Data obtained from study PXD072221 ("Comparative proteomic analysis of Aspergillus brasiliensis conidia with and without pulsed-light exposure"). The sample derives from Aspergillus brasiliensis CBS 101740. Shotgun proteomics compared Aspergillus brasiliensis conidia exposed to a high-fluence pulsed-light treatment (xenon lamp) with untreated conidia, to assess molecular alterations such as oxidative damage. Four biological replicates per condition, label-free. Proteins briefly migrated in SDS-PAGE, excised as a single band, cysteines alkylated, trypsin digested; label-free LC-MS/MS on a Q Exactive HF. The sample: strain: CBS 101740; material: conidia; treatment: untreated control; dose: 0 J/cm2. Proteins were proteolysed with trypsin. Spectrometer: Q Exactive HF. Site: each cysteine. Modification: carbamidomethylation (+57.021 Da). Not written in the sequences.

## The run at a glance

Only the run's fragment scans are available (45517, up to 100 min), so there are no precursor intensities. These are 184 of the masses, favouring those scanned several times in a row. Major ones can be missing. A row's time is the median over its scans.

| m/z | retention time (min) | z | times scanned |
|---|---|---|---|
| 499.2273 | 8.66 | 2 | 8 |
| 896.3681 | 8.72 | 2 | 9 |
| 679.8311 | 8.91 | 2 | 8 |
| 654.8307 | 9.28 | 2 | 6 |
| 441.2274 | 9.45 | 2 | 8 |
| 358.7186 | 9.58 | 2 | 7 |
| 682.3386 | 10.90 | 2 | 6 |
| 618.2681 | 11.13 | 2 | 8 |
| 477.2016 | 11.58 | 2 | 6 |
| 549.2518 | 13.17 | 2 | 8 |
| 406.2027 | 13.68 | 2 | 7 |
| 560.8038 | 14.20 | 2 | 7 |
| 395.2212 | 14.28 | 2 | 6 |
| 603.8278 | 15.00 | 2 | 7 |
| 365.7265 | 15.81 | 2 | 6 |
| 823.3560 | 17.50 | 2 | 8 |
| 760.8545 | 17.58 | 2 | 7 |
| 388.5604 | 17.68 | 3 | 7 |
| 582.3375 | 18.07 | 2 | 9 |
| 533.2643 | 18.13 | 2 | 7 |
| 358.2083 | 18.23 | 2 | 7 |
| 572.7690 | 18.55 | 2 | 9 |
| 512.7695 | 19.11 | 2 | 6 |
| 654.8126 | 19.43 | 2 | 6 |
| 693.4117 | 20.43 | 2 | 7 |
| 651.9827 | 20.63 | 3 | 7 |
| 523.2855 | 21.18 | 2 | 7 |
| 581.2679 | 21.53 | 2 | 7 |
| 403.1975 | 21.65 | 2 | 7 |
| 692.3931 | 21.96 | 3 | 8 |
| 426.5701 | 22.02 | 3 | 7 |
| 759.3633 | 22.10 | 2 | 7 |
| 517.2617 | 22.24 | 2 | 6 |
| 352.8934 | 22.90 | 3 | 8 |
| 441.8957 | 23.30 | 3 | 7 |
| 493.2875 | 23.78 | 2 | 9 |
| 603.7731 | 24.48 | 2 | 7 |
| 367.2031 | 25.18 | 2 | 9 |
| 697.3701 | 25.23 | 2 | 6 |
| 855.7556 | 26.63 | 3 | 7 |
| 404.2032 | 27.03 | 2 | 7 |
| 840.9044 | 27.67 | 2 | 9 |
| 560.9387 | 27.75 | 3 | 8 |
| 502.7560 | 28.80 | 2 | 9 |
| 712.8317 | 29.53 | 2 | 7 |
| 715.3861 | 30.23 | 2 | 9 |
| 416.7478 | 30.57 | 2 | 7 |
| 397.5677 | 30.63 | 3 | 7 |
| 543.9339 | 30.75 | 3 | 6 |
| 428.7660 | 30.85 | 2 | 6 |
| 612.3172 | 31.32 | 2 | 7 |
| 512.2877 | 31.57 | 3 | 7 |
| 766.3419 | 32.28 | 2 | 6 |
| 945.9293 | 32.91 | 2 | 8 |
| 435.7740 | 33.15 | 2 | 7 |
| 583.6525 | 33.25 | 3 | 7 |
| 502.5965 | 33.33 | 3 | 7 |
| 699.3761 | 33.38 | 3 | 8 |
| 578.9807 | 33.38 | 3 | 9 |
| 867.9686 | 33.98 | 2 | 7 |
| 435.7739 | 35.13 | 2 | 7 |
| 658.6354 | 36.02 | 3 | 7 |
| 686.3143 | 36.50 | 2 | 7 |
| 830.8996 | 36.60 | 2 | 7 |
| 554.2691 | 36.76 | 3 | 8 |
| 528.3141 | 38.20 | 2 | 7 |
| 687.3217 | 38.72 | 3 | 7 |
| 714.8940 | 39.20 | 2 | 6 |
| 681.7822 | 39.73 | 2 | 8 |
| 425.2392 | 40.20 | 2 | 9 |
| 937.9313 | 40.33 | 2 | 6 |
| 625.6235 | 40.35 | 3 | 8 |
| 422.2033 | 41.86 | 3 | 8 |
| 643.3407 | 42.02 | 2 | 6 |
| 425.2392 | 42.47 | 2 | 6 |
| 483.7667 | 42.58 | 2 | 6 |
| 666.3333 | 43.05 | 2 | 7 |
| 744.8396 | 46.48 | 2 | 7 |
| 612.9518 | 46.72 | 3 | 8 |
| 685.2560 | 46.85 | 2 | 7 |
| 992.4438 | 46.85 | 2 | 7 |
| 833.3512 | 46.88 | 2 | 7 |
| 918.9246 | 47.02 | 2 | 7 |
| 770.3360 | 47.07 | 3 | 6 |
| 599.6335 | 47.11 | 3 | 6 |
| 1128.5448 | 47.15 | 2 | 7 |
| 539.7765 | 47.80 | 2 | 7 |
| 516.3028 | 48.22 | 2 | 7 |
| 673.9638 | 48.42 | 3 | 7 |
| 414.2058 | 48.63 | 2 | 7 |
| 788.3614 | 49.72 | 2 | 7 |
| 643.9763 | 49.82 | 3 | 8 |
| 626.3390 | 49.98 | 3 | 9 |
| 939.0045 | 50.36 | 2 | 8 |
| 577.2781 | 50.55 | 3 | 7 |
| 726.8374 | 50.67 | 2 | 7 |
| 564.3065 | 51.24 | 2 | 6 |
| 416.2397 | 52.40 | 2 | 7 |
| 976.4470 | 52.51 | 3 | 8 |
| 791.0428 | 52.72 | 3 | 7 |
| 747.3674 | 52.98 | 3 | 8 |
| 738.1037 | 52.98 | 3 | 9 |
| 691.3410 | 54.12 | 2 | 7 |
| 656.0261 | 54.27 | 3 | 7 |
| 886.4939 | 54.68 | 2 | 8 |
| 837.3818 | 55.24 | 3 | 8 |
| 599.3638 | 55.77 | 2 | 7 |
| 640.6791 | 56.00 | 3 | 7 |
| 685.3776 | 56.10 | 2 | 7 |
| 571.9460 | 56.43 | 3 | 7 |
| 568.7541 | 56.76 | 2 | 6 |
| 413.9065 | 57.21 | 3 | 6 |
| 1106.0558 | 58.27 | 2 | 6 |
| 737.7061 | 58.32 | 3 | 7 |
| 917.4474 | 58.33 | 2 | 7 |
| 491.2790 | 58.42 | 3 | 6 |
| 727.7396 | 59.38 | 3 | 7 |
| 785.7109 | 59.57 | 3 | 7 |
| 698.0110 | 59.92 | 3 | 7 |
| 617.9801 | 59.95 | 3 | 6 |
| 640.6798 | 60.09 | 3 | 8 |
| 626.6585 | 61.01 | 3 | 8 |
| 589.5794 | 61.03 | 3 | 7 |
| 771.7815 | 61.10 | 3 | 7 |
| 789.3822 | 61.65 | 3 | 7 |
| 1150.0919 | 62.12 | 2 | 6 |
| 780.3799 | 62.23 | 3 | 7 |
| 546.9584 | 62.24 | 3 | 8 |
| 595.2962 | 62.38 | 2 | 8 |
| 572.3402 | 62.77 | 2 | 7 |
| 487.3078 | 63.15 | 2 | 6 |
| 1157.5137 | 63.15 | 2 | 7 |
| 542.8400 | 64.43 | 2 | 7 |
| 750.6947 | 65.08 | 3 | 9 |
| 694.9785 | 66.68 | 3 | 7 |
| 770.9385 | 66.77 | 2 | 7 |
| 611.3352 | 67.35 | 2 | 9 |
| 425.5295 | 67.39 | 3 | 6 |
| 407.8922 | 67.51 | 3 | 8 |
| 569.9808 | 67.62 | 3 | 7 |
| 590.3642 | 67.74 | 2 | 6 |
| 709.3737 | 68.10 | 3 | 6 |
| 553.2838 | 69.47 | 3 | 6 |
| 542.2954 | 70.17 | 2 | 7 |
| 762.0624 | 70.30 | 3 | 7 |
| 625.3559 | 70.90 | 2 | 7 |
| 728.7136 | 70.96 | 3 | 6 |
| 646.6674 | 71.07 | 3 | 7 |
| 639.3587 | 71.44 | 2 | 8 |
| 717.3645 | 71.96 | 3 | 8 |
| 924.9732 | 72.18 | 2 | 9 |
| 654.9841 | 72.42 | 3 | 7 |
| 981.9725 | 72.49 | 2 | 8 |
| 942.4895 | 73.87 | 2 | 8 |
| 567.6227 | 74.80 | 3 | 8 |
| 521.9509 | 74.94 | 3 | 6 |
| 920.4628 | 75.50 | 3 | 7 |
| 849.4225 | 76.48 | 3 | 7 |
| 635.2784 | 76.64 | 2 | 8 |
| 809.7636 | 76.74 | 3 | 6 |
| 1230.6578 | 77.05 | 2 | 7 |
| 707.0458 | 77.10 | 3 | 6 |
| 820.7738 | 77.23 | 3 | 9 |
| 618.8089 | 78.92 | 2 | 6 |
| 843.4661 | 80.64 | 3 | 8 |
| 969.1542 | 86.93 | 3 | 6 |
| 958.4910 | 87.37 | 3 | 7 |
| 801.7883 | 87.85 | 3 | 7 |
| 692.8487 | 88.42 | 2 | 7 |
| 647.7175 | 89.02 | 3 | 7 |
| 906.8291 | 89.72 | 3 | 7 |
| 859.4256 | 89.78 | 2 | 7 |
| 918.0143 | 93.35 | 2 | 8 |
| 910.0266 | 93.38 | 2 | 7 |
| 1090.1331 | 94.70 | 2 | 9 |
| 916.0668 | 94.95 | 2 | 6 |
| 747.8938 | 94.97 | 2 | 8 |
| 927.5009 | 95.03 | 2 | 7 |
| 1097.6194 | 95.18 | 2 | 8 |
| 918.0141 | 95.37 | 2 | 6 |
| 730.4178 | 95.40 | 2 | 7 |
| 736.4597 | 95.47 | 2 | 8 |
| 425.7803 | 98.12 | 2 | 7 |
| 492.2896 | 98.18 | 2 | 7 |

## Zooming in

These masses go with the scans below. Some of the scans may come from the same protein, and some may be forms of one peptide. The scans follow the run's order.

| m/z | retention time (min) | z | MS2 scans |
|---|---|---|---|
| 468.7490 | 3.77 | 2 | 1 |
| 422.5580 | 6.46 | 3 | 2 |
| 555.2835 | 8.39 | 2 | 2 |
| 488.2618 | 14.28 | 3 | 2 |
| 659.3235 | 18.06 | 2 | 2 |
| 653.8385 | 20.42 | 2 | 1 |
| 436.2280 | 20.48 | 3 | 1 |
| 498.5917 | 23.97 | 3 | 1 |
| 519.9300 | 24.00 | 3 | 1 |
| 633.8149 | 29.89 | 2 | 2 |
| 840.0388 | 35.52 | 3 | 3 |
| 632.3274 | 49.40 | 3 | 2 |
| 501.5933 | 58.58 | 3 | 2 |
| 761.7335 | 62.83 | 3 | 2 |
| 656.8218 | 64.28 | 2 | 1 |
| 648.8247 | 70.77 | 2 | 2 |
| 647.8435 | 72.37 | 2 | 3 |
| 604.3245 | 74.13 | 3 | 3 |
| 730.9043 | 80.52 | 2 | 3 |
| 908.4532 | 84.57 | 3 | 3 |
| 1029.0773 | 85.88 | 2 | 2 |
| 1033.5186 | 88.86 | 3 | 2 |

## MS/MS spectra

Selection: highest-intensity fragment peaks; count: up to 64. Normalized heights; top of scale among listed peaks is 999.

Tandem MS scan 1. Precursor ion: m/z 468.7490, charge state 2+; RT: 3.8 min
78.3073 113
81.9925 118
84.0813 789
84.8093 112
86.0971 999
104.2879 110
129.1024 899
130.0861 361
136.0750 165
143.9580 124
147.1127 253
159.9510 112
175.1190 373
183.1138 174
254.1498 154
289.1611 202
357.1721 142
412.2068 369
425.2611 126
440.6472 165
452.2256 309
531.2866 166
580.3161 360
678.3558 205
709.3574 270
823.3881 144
Assignment: LNEKYNR [0.99]
Fragment annotation:
- 84.0813: immonium K-17
- 86.0971: immonium L/I
- 136.0750: immonium Y
- 175.1190: y1
- 289.1611: y2
- 357.1721: b3
- 412.2068: y6(2+)
- 452.2256: y3
- 580.3161: y4
- 709.3574: y5

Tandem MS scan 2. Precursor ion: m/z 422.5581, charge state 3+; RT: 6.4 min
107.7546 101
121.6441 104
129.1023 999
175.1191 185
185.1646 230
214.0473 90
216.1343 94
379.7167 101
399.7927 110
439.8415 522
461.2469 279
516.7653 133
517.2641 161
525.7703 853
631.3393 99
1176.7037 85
Assignment: SKEYAEINRR [0.90]
Fragment annotation:
- 175.1191: y1
- 216.1343: b2
- 379.7167: y6(2+)
- 461.2469: y7(2+)
- 516.7653: y8-18(2+)
- 517.2641: y8-18(2+)+i
- 525.7703: y8(2+)

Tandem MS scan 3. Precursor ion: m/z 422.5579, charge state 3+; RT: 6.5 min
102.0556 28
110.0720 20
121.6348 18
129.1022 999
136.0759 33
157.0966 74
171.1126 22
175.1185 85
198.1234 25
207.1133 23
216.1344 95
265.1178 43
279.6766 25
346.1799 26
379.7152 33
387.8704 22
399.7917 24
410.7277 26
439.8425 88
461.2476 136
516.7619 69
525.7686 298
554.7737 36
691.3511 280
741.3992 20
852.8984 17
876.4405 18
Same precursor as scan 2 and at about the same time. Recurring here: scan 2's b2, y1, y6(2+), y7(2+) and y8(2+).
Assignment: SKEYAEINRR [0.99]
Fragment annotation:
- 102.0556: immonium E
- 136.0759: immonium Y
- 175.1185: y1
- 198.1234: b2-18
- 216.1344: b2
- 279.6766: y4(2+)
- 379.7152: y6(2+)
- 461.2476: y7(2+)
- 516.7619: y8-18(2+)
- 525.7686: y8(2+)
- 741.3992: y6-17

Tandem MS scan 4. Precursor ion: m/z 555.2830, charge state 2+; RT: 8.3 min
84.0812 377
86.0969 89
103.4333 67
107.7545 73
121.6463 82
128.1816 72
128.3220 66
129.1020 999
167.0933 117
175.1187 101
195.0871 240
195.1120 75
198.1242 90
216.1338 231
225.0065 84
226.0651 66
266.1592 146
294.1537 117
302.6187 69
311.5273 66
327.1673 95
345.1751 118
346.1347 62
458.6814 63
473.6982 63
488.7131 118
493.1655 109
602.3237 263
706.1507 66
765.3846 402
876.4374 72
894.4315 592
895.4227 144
Assignment: SKEYAEINR [0.99]
Fragment annotation:
- 84.0812: immonium K-17
- 86.0969: immonium L/I
- 175.1187: y1
- 198.1242: b2-18
- 216.1338: b2
- 327.1673: b3-18
- 345.1751: b3
- 602.3237: y5
- 765.3846: y6
- 894.4315: y7

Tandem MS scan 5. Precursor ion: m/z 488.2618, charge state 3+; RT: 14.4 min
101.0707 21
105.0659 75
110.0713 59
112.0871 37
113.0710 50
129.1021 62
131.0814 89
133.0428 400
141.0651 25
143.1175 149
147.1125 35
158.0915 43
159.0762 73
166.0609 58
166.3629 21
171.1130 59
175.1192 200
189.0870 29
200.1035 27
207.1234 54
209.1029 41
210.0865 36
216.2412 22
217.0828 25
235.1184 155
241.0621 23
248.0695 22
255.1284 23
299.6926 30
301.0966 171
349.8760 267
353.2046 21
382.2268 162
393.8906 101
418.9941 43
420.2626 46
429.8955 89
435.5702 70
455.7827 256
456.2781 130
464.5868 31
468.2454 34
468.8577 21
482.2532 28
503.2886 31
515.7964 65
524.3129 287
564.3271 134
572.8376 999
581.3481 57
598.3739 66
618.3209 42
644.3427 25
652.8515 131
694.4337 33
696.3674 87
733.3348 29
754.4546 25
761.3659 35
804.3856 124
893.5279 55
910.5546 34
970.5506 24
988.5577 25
Assignment: ASCPHAQIGPLRR [0.99]
Fragment annotation:
- 101.0707: immonium Q
- 110.0713: immonium H
- 112.0871: immonium R-17
- 131.0814: a2
- 133.0428: immonium C(cam)
- 141.0651: b2-18
- 143.1175: int. IG-28
- 158.0915: y1-17
- 159.0762: b2
- 171.1130: int. IG
- 175.1192: y1
- 200.1035: int. AQ
- 207.1234: int. PH-28
- 209.1029: int. HA
- 235.1184: int. PH
- 248.0695: int. SC
- 299.6926: y5(2+)
- 301.0966: b3-18
- 382.2268: y10(3+)
- 420.2626: y7(2+)
- 435.5702: y11(3+)
- 455.7827: y8(2+)
- 482.2532: precursor-18(3+)
- 515.7964: y9-17(2+)
- 524.3129: y9(2+)
- 564.3271: y10-17(2+)
- 572.8376: y10(2+)
- 581.3481: y5-17
- 598.3739: y5
- 644.3427: y11-17(2+)
- 652.8515: y11(2+)
- 694.4337: y6-17
- 696.3674: y12(2+)
- 893.5279: y8-17
- 910.5546: y8

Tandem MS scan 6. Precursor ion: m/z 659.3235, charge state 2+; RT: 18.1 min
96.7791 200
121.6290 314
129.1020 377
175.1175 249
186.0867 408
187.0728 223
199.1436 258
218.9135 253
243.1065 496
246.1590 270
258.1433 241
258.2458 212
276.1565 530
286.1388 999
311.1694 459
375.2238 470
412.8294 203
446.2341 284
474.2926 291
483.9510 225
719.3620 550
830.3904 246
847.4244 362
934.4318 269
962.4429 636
Assignment: ANGLDQTATAEAR [0.99]
Fragment annotation:
- 175.1175: y1
- 186.0867: b2
- 243.1065: b3
- 246.1590: y2
- 286.1388: int. GLD
- 446.2341: y4
- 719.3620: y7
- 830.3904: y8-17
- 847.4244: y8
- 962.4429: y9

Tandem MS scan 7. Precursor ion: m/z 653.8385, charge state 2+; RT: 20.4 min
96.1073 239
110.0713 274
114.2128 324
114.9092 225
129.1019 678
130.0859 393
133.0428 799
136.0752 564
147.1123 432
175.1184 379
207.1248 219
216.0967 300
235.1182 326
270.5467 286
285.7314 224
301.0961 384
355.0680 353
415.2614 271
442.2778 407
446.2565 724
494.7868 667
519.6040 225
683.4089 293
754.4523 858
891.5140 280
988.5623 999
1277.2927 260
Against scan 5, this peptide measures about 156.10 Da lighter. The peaks in common include scan 5's y1. Moved by the same mass, divided by the ion's charge: scan 5's y5 to 442.2778 (y4 here), y8 to 754.4523 (y7 here), y9(2+) to 446.2565 (y8(2+) here), y10(2+) to 494.7868 (y9(2+) here).
Assignment: ASCPHAQIGPLR [0.99]
Fragment annotation:
- 110.0713: immonium H
- 133.0428: immonium C(cam)
- 175.1184: y1
- 207.1248: int. PH-28
- 235.1182: int. PH
- 301.0961: b3-18
- 442.2778: y4
- 446.2565: y8(2+)
- 494.7868: y9(2+)
- 683.4089: y6
- 754.4523: y7
- 891.5140: y8
- 988.5623: y9

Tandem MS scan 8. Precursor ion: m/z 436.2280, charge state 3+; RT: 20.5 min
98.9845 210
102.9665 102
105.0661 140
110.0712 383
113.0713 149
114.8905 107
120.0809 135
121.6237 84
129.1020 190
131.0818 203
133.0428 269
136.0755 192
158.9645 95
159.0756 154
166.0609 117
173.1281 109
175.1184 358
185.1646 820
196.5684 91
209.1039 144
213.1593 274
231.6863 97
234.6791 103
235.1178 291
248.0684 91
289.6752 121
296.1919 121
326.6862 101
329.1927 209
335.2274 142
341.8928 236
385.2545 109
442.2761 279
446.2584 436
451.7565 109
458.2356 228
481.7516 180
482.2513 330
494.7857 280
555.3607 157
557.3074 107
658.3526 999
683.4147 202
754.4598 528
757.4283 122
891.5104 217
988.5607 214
The same neutral mass as scan 7, at another charge and at about the same time. The peaks in common include that scan's y1, y4, y6, y7, y8, y8(2+), y9 and y9(2+).
Assignment: ASCPHAQIGPLR [0.99]
Fragment annotation:
- 110.0712: immonium H
- 131.0818: a2
- 133.0428: immonium C(cam)
- 159.0756: b2
- 175.1184: y1
- 385.2545: y3
- 442.2761: y4
- 446.2584: y8(2+)
- 494.7857: y9(2+)
- 555.3607: y5
- 683.4147: y6
- 754.4598: y7
- 891.5104: y8
- 988.5607: y9

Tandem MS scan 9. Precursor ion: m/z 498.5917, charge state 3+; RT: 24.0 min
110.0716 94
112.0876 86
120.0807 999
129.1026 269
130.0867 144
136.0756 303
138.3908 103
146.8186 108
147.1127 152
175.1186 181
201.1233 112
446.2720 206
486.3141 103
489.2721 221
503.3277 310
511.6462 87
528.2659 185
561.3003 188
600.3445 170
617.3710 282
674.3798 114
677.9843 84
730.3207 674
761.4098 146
Assignment: ARWNSDFNSLRK [0.90]
Fragment annotation:
- 112.0876: immonium R-17
- 120.0807: immonium F
- 129.1026: y1-18
- 130.0867: y1-17
- 147.1127: y1
- 201.1233: int. SL
- 503.3277: y4
- 528.2659: b4
- 600.3445: y5-17
- 617.3710: y5
- 730.3207: b6

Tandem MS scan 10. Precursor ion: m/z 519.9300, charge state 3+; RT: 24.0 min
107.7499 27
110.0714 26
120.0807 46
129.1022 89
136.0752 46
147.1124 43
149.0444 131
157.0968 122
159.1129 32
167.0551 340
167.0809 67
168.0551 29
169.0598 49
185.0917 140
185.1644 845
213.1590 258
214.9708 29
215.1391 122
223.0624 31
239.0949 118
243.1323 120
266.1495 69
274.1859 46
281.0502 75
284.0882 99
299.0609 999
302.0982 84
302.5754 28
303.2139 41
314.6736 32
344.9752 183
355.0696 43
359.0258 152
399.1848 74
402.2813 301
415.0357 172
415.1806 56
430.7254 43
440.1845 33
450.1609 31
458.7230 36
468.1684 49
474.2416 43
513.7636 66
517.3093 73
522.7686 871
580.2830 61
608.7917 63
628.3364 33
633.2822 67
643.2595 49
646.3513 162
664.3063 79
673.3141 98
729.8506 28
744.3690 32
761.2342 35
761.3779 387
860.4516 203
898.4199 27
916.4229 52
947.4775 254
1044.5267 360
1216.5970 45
Assignment: VLEGDPSVDEDVRK [0.99]
Fragment annotation:
- 129.1022: y1-18
- 147.1124: y1
- 157.0968: int. PS-28
- 167.0809: int. PS-18
- 185.0917: int. PS
- 185.1644: a2
- 213.1590: b2
- 215.1391: int. LE-28
- 243.1323: int. LE
- 284.0882: int. EGD-18
- 302.0982: int. EGD
- 303.2139: y2
- 314.6736: y5-18(2+)
- 399.1848: int. DPSV
- 402.2813: y3
- 415.1806: int. LEGD
- 430.7254: y7(2+)
- 474.2416: y8(2+)
- 513.7636: y9-18(2+)
- 517.3093: y4
- 522.7686: y9(2+)
- 580.2830: y10(2+)
- 608.7917: y11(2+)
- 628.3364: y5-18
- 643.2595: int. PSVDED
- 646.3513: y5
- 664.3063: y12-18(2+)
- 673.3141: y12(2+)
- 729.8506: y13(2+)
- 761.3779: y6
- 860.4516: y7
- 947.4775: y8
- 1044.5267: y9

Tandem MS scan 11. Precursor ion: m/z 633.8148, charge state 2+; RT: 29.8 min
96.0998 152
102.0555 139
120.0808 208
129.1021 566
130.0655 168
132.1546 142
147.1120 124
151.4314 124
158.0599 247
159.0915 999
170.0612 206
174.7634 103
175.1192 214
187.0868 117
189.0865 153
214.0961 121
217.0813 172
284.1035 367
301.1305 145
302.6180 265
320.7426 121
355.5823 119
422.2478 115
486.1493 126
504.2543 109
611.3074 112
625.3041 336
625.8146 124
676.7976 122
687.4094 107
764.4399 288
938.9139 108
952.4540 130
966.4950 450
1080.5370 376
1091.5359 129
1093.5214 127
Assignment: WNSDFNSLRK [0.90]
Fragment annotation:
- 120.0808: immonium F
- 129.1021: y1-18
- 147.1120: y1
- 159.0915: immonium W
- 284.1035: b2-17
- 301.1305: b2
- 625.3041: precursor-17(2+)
- 764.4399: y6
- 966.4950: y8
- 1080.5370: y9

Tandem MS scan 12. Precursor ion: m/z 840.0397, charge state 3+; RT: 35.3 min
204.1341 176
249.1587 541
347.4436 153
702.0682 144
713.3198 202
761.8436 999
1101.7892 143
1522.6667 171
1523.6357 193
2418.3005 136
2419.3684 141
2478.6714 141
Assignment: YIDTDQPYPPGDESHNQELDGK [0.60]
Fragment annotation:
- 204.1341: y2
- 249.1587: a2
- 713.3198: y13(2+)
- 761.8436: y14(2+)
- 1522.6667: y14

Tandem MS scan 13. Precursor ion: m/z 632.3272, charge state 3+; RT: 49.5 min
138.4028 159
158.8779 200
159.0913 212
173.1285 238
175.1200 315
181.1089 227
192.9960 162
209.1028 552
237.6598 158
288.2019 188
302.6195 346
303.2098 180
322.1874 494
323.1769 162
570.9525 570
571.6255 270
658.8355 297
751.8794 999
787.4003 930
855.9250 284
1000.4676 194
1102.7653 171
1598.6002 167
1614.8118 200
Assignment: ALHAWSLVAWDEQGRR [0.90]
Fragment annotation:
- 159.0913: immonium W
- 175.1200: y1
- 181.1089: int. HA-28
- 209.1028: int. HA
- 322.1874: b3
- 323.1769: y5(2+)
- 570.9525: y14(3+)
- 658.8355: y11(2+)
- 751.8794: y12(2+)
- 787.4003: y13(2+)
- 855.9250: y14(2+)
- 1000.4676: y8-17

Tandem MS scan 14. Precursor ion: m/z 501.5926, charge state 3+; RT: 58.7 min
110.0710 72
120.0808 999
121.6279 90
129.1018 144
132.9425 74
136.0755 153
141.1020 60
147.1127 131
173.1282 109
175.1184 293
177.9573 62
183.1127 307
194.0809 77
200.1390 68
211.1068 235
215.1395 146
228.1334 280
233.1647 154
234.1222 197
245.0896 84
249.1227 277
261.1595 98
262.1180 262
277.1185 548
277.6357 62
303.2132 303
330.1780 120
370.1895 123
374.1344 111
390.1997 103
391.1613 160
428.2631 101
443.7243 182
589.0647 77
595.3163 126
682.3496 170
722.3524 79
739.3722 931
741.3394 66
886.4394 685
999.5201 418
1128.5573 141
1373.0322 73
Assignment: LNFELFGSYEKR [0.99]
Fragment annotation:
- 120.0808: immonium F
- 136.0755: immonium Y
- 175.1184: y1
- 200.1390: a2
- 211.1068: b2-17
- 228.1334: b2
- 233.1647: int. LF-28
- 234.1222: int. NF-28
- 249.1227: int. FE-28
- 261.1595: int. LF
- 262.1180: int. NF
- 277.1185: int. FE
- 303.2132: y2
- 370.1895: y6(2+)
- 390.1997: int. FEL
- 391.1613: int. NFE
- 443.7243: y7(2+)
- 595.3163: y4
- 682.3496: y5
- 739.3722: y6
- 886.4394: y7
- 999.5201: y8
- 1128.5573: y9

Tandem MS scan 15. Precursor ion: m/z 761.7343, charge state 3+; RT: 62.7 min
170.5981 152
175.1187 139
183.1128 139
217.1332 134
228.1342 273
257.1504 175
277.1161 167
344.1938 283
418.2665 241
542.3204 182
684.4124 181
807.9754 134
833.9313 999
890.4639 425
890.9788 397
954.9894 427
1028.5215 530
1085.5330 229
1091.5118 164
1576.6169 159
Against scan 14, the neutral mass is about 780.43 Da heavier. Recurring here: scan 14's b2 and y1. Moved by the same mass, divided by the ion's charge: scan 14's y7(2+) to 833.9313 (y14(2+) here).
Assignment: LNFELFGSYEKRDEGPILR [0.90]
Fragment annotation:
- 175.1187: y1
- 228.1342: b2
- 277.1161: int. FE
- 542.3204: y9(2+)
- 684.4124: y6
- 833.9313: y14(2+)
- 890.4639: y15(2+)
- 954.9894: y16(2+)
- 1028.5215: y17(2+)
- 1085.5330: y18(2+)

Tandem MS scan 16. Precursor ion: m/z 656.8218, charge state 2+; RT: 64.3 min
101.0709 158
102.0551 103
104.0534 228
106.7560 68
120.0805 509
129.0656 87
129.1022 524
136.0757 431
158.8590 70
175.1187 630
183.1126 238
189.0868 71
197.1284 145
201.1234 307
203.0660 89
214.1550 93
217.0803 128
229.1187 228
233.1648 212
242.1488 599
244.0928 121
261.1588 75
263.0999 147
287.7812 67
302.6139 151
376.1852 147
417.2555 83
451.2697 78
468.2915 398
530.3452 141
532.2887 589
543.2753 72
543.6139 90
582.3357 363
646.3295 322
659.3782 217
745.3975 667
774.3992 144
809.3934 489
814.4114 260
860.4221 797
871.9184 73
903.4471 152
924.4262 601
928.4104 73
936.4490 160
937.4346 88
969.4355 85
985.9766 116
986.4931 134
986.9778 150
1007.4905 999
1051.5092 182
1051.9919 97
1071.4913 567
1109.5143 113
Assignment: GAIFDYNPLM[Oxidation]R [0.99]
Fragment annotation:
- 101.0709: a2
- 104.0534: immonium M
- 120.0805: immonium F
- 129.0656: b2
- 136.0757: immonium Y
- 175.1187: y1
- 214.1550: a3
- 242.1488: b3
- 376.1852: int. IFD
- 468.2915: y4-64
- 532.2887: y4
- 582.3357: y5-64
- 646.3295: y5
- 745.3975: y6-64
- 809.3934: y6
- 860.4221: y7-64
- 924.4262: y7
- 1007.4905: y8-64
- 1071.4913: y8

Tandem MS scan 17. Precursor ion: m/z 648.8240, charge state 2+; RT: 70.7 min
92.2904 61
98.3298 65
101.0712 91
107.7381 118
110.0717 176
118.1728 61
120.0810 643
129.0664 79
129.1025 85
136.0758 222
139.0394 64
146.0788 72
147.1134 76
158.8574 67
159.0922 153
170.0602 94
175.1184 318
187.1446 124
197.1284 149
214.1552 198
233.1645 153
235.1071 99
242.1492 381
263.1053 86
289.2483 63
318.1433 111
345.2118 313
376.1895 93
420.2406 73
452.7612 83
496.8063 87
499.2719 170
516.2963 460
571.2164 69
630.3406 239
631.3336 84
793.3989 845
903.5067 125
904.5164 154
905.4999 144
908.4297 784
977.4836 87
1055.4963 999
Compared with scan 16, the neutral mass is about 16.00 Da lighter. Shared peaks include scan 16's b2, b3 and y1. Moved by the same mass: that scan's y4 to 516.2963, y5 to 630.3406, y6 to 793.3989, y7 to 908.4297, y8 to 1055.4963.
Assignment: GAIFDYNPLMR [0.99]
Fragment annotation:
- 101.0712: a2
- 120.0810: immonium F
- 129.0664: b2
- 136.0758: immonium Y
- 175.1184: y1
- 214.1552: a3
- 242.1492: b3
- 376.1895: int. IFD
- 499.2719: y4-17
- 516.2963: y4
- 630.3406: y5
- 793.3989: y6
- 908.4297: y7
- 1055.4963: y8

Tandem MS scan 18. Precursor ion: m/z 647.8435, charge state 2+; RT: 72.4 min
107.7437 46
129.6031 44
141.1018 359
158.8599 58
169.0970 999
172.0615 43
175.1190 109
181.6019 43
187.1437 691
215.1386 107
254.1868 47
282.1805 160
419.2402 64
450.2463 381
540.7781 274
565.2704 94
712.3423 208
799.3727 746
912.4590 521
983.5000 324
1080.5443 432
Assignment: TLPAISFDGFAR [0.99]
Fragment annotation:
- 141.1018: int. PA-28
- 169.0970: int. PA
- 175.1190: y1
- 187.1437: a2
- 215.1386: b2
- 282.1805: int. LPA
- 450.2463: y4
- 540.7781: y10(2+)
- 565.2704: y5
- 712.3423: y6
- 799.3727: y7
- 912.4590: y8
- 983.5000: y9
- 1080.5443: y10

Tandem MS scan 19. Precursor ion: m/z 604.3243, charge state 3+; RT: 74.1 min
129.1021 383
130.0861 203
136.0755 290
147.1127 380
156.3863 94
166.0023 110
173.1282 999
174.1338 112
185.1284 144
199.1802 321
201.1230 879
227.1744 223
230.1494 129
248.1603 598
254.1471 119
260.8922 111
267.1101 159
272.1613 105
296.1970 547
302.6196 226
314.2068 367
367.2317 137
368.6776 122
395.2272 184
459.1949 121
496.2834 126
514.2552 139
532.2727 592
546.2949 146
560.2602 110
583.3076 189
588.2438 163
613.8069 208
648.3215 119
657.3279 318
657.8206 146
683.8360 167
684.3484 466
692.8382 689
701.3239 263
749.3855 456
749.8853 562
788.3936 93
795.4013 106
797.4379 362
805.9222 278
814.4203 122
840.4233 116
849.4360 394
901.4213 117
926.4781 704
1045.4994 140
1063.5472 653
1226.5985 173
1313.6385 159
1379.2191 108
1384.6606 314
Assignment: no peptide assigned

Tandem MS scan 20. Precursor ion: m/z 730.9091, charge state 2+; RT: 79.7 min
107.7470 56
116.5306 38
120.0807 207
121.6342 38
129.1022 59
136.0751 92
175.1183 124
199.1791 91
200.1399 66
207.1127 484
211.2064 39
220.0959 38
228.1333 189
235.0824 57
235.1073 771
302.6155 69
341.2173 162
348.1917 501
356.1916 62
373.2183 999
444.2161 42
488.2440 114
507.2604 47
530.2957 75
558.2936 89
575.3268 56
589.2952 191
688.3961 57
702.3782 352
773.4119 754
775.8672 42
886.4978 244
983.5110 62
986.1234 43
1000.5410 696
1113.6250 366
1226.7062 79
Assignment: SFIINLALTDPTR [0.99]
Fragment annotation:
- 120.0807: immonium F
- 175.1183: y1
- 200.1399: int. IN-28
- 207.1127: a2
- 228.1333: int. IN
- 235.1073: b2
- 341.2173: int. IIN
- 348.1917: b3
- 356.1916: y3-17
- 373.2183: y3
- 488.2440: y4
- 558.2936: b5-17
- 589.2952: y5
- 688.3961: b6
- 702.3782: y6
- 773.4119: y7
- 886.4978: y8
- 983.5110: y9-17
- 1000.5410: y9
- 1113.6250: y10
- 1226.7062: y11

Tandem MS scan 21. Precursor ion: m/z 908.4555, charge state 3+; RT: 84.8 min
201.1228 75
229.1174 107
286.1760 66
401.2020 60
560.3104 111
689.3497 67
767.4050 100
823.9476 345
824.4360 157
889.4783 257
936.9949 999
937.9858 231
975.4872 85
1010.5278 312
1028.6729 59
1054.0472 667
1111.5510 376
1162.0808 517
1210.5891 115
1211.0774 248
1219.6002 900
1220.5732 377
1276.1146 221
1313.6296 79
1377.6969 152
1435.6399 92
Assignment: TALDTDSFPELRPYLDSIEASLNR [0.99]
Fragment annotation:
- 201.1228: int. SI
- 229.1174: int. LD
- 286.1760: b3
- 401.2020: b4
- 560.3104: y5
- 689.3497: y6
- 767.4050: y13(2+)
- 823.9476: y14(2+)
- 889.4783: y8
- 936.9949: y16(2+)
- 1010.5278: y17(2+)
- 1054.0472: y18(2+)
- 1111.5510: y19(2+)
- 1162.0808: y20(2+)
- 1210.5891: y21-18(2+)
- 1211.0774: y21-17(2+)
- 1219.6002: y21(2+)
- 1377.6969: y12

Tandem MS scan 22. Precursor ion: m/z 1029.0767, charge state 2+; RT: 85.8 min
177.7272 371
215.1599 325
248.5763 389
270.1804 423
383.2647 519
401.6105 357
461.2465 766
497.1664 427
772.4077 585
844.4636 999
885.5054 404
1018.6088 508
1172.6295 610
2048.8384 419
Assignment: AVVILEM[Oxidation]IQTVVNGISQAR [0.90]
Fragment annotation:
- 270.1804: b3
- 383.2647: b4
- 461.2465: y4
- 844.4636: y8
- 885.5054: b8
- 1172.6295: y11

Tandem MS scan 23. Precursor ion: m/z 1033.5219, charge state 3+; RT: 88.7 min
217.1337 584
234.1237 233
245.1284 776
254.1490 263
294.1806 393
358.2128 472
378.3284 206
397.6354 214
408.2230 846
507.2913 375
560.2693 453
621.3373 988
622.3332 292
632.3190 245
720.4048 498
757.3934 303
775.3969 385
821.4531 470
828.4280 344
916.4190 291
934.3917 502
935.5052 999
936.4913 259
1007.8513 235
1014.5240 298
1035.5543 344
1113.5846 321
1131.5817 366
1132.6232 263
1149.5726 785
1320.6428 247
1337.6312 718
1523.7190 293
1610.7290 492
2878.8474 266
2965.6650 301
Assignment: ATVEFNLASVVPFISDAGMDVNTVNVNFK [0.90]
Fragment annotation:
- 217.1337: int. PF-28
- 245.1284: int. PF
- 254.1490: y4(2+)
- 294.1806: y2
- 358.2128: int. PFI
- 408.2230: y3
- 507.2913: y4
- 560.2693: int. PFISD
- 621.3373: y5
- 720.4048: y6
- 757.3934: b7-18
- 775.3969: b7
- 821.4531: y7
- 828.4280: b8-18
- 935.5052: y8
- 1014.5240: b10-18
- 1113.5846: b11-18
- 1131.5817: y10-18
- 1149.5726: y10
- 1320.6428: y12-17
- 1337.6312: y12
- 1523.7190: y14
- 1610.7290: y15

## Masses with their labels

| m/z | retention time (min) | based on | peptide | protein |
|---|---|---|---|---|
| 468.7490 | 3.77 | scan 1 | LNEKYNR | Uncharacterized protein (A0A1L9UUE7) |
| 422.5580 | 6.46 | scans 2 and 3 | SKEYAEINRR | Uncharacterized protein (A0A1L9UUE7) |
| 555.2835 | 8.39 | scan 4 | SKEYAEINR | Uncharacterized protein (A0A1L9UUE7) |
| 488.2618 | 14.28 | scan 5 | ASCPHAQIGPLRR | Uncharacterized protein (A0A1L9UUE7) |
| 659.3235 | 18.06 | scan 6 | ANGLDQTATAEAR | Uncharacterized protein (A0A1L9UUE7) |
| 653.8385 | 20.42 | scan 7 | ASCPHAQIGPLR | Uncharacterized protein (A0A1L9UUE7) |
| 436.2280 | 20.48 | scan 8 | ASCPHAQIGPLR | Uncharacterized protein (A0A1L9UUE7) |
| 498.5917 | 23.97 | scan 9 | ARWNSDFNSLRK | Uncharacterized protein (A0A1L9UUE7) |
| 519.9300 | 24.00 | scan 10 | VLEGDPSVDEDVRK | Uncharacterized protein (A0A1L9UUE7) |
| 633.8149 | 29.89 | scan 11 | WNSDFNSLRK | Uncharacterized protein (A0A1L9UUE7) |
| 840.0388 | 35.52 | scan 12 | YIDTDQPYPPGDESHNQELDGK (uncertain) | Uncharacterized protein (A0A1L9UUE7), if the peptide is right |
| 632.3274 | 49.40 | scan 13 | ALHAWSLVAWDEQGRR | Uncharacterized protein (A0A1L9UUE7) |
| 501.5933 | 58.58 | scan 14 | LNFELFGSYEKR | Uncharacterized protein (A0A1L9UUE7) |
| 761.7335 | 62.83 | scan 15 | LNFELFGSYEKRDEGPILR | Uncharacterized protein (A0A1L9UUE7) |
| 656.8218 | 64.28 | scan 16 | GAIFDYNPLM[Oxidation]R | Uncharacterized protein (A0A1L9UUE7) |
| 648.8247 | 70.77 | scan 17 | GAIFDYNPLMR | Uncharacterized protein (A0A1L9UUE7) |
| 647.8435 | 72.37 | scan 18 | TLPAISFDGFAR | Uncharacterized protein (A0A1L9UUE7) |
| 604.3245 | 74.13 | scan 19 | unknown | - |
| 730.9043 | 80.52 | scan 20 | SFIINLALTDPTR | Uncharacterized protein (A0A1L9UUE7) |
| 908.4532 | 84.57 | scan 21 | TALDTDSFPELRPYLDSIEASLNR | Uncharacterized protein (A0A1L9UUE7) |
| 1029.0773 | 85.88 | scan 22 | AVVILEM[Oxidation]IQTVVNGISQAR | Uncharacterized protein (A0A1L9UUE7) |
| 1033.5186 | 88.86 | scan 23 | ATVEFNLASVVPFISDAGMDVNTVNVNFK | Uncharacterized protein (A0A1L9UUE7) |

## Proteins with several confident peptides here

- Scans 1, 2, 3, 4, 5, 6, 7, 8, 9, 10, 11, 13, 14, 15, 16, 17, 18, 20, 21, 22 and 23: 18 peptides of Uncharacterized protein (ASPBRDRAFT_193969, A0A1L9UUE7). These scans cover residues 18-29, 35-46, 160-172, 210-225, 267-290, 448-460, 561-579, 802-808, 828-856, 885-895, 1068-1077, 1191-1204, 1216-1228 and 1324-1342 of its 1728 residues. Scan 12 may belong here too.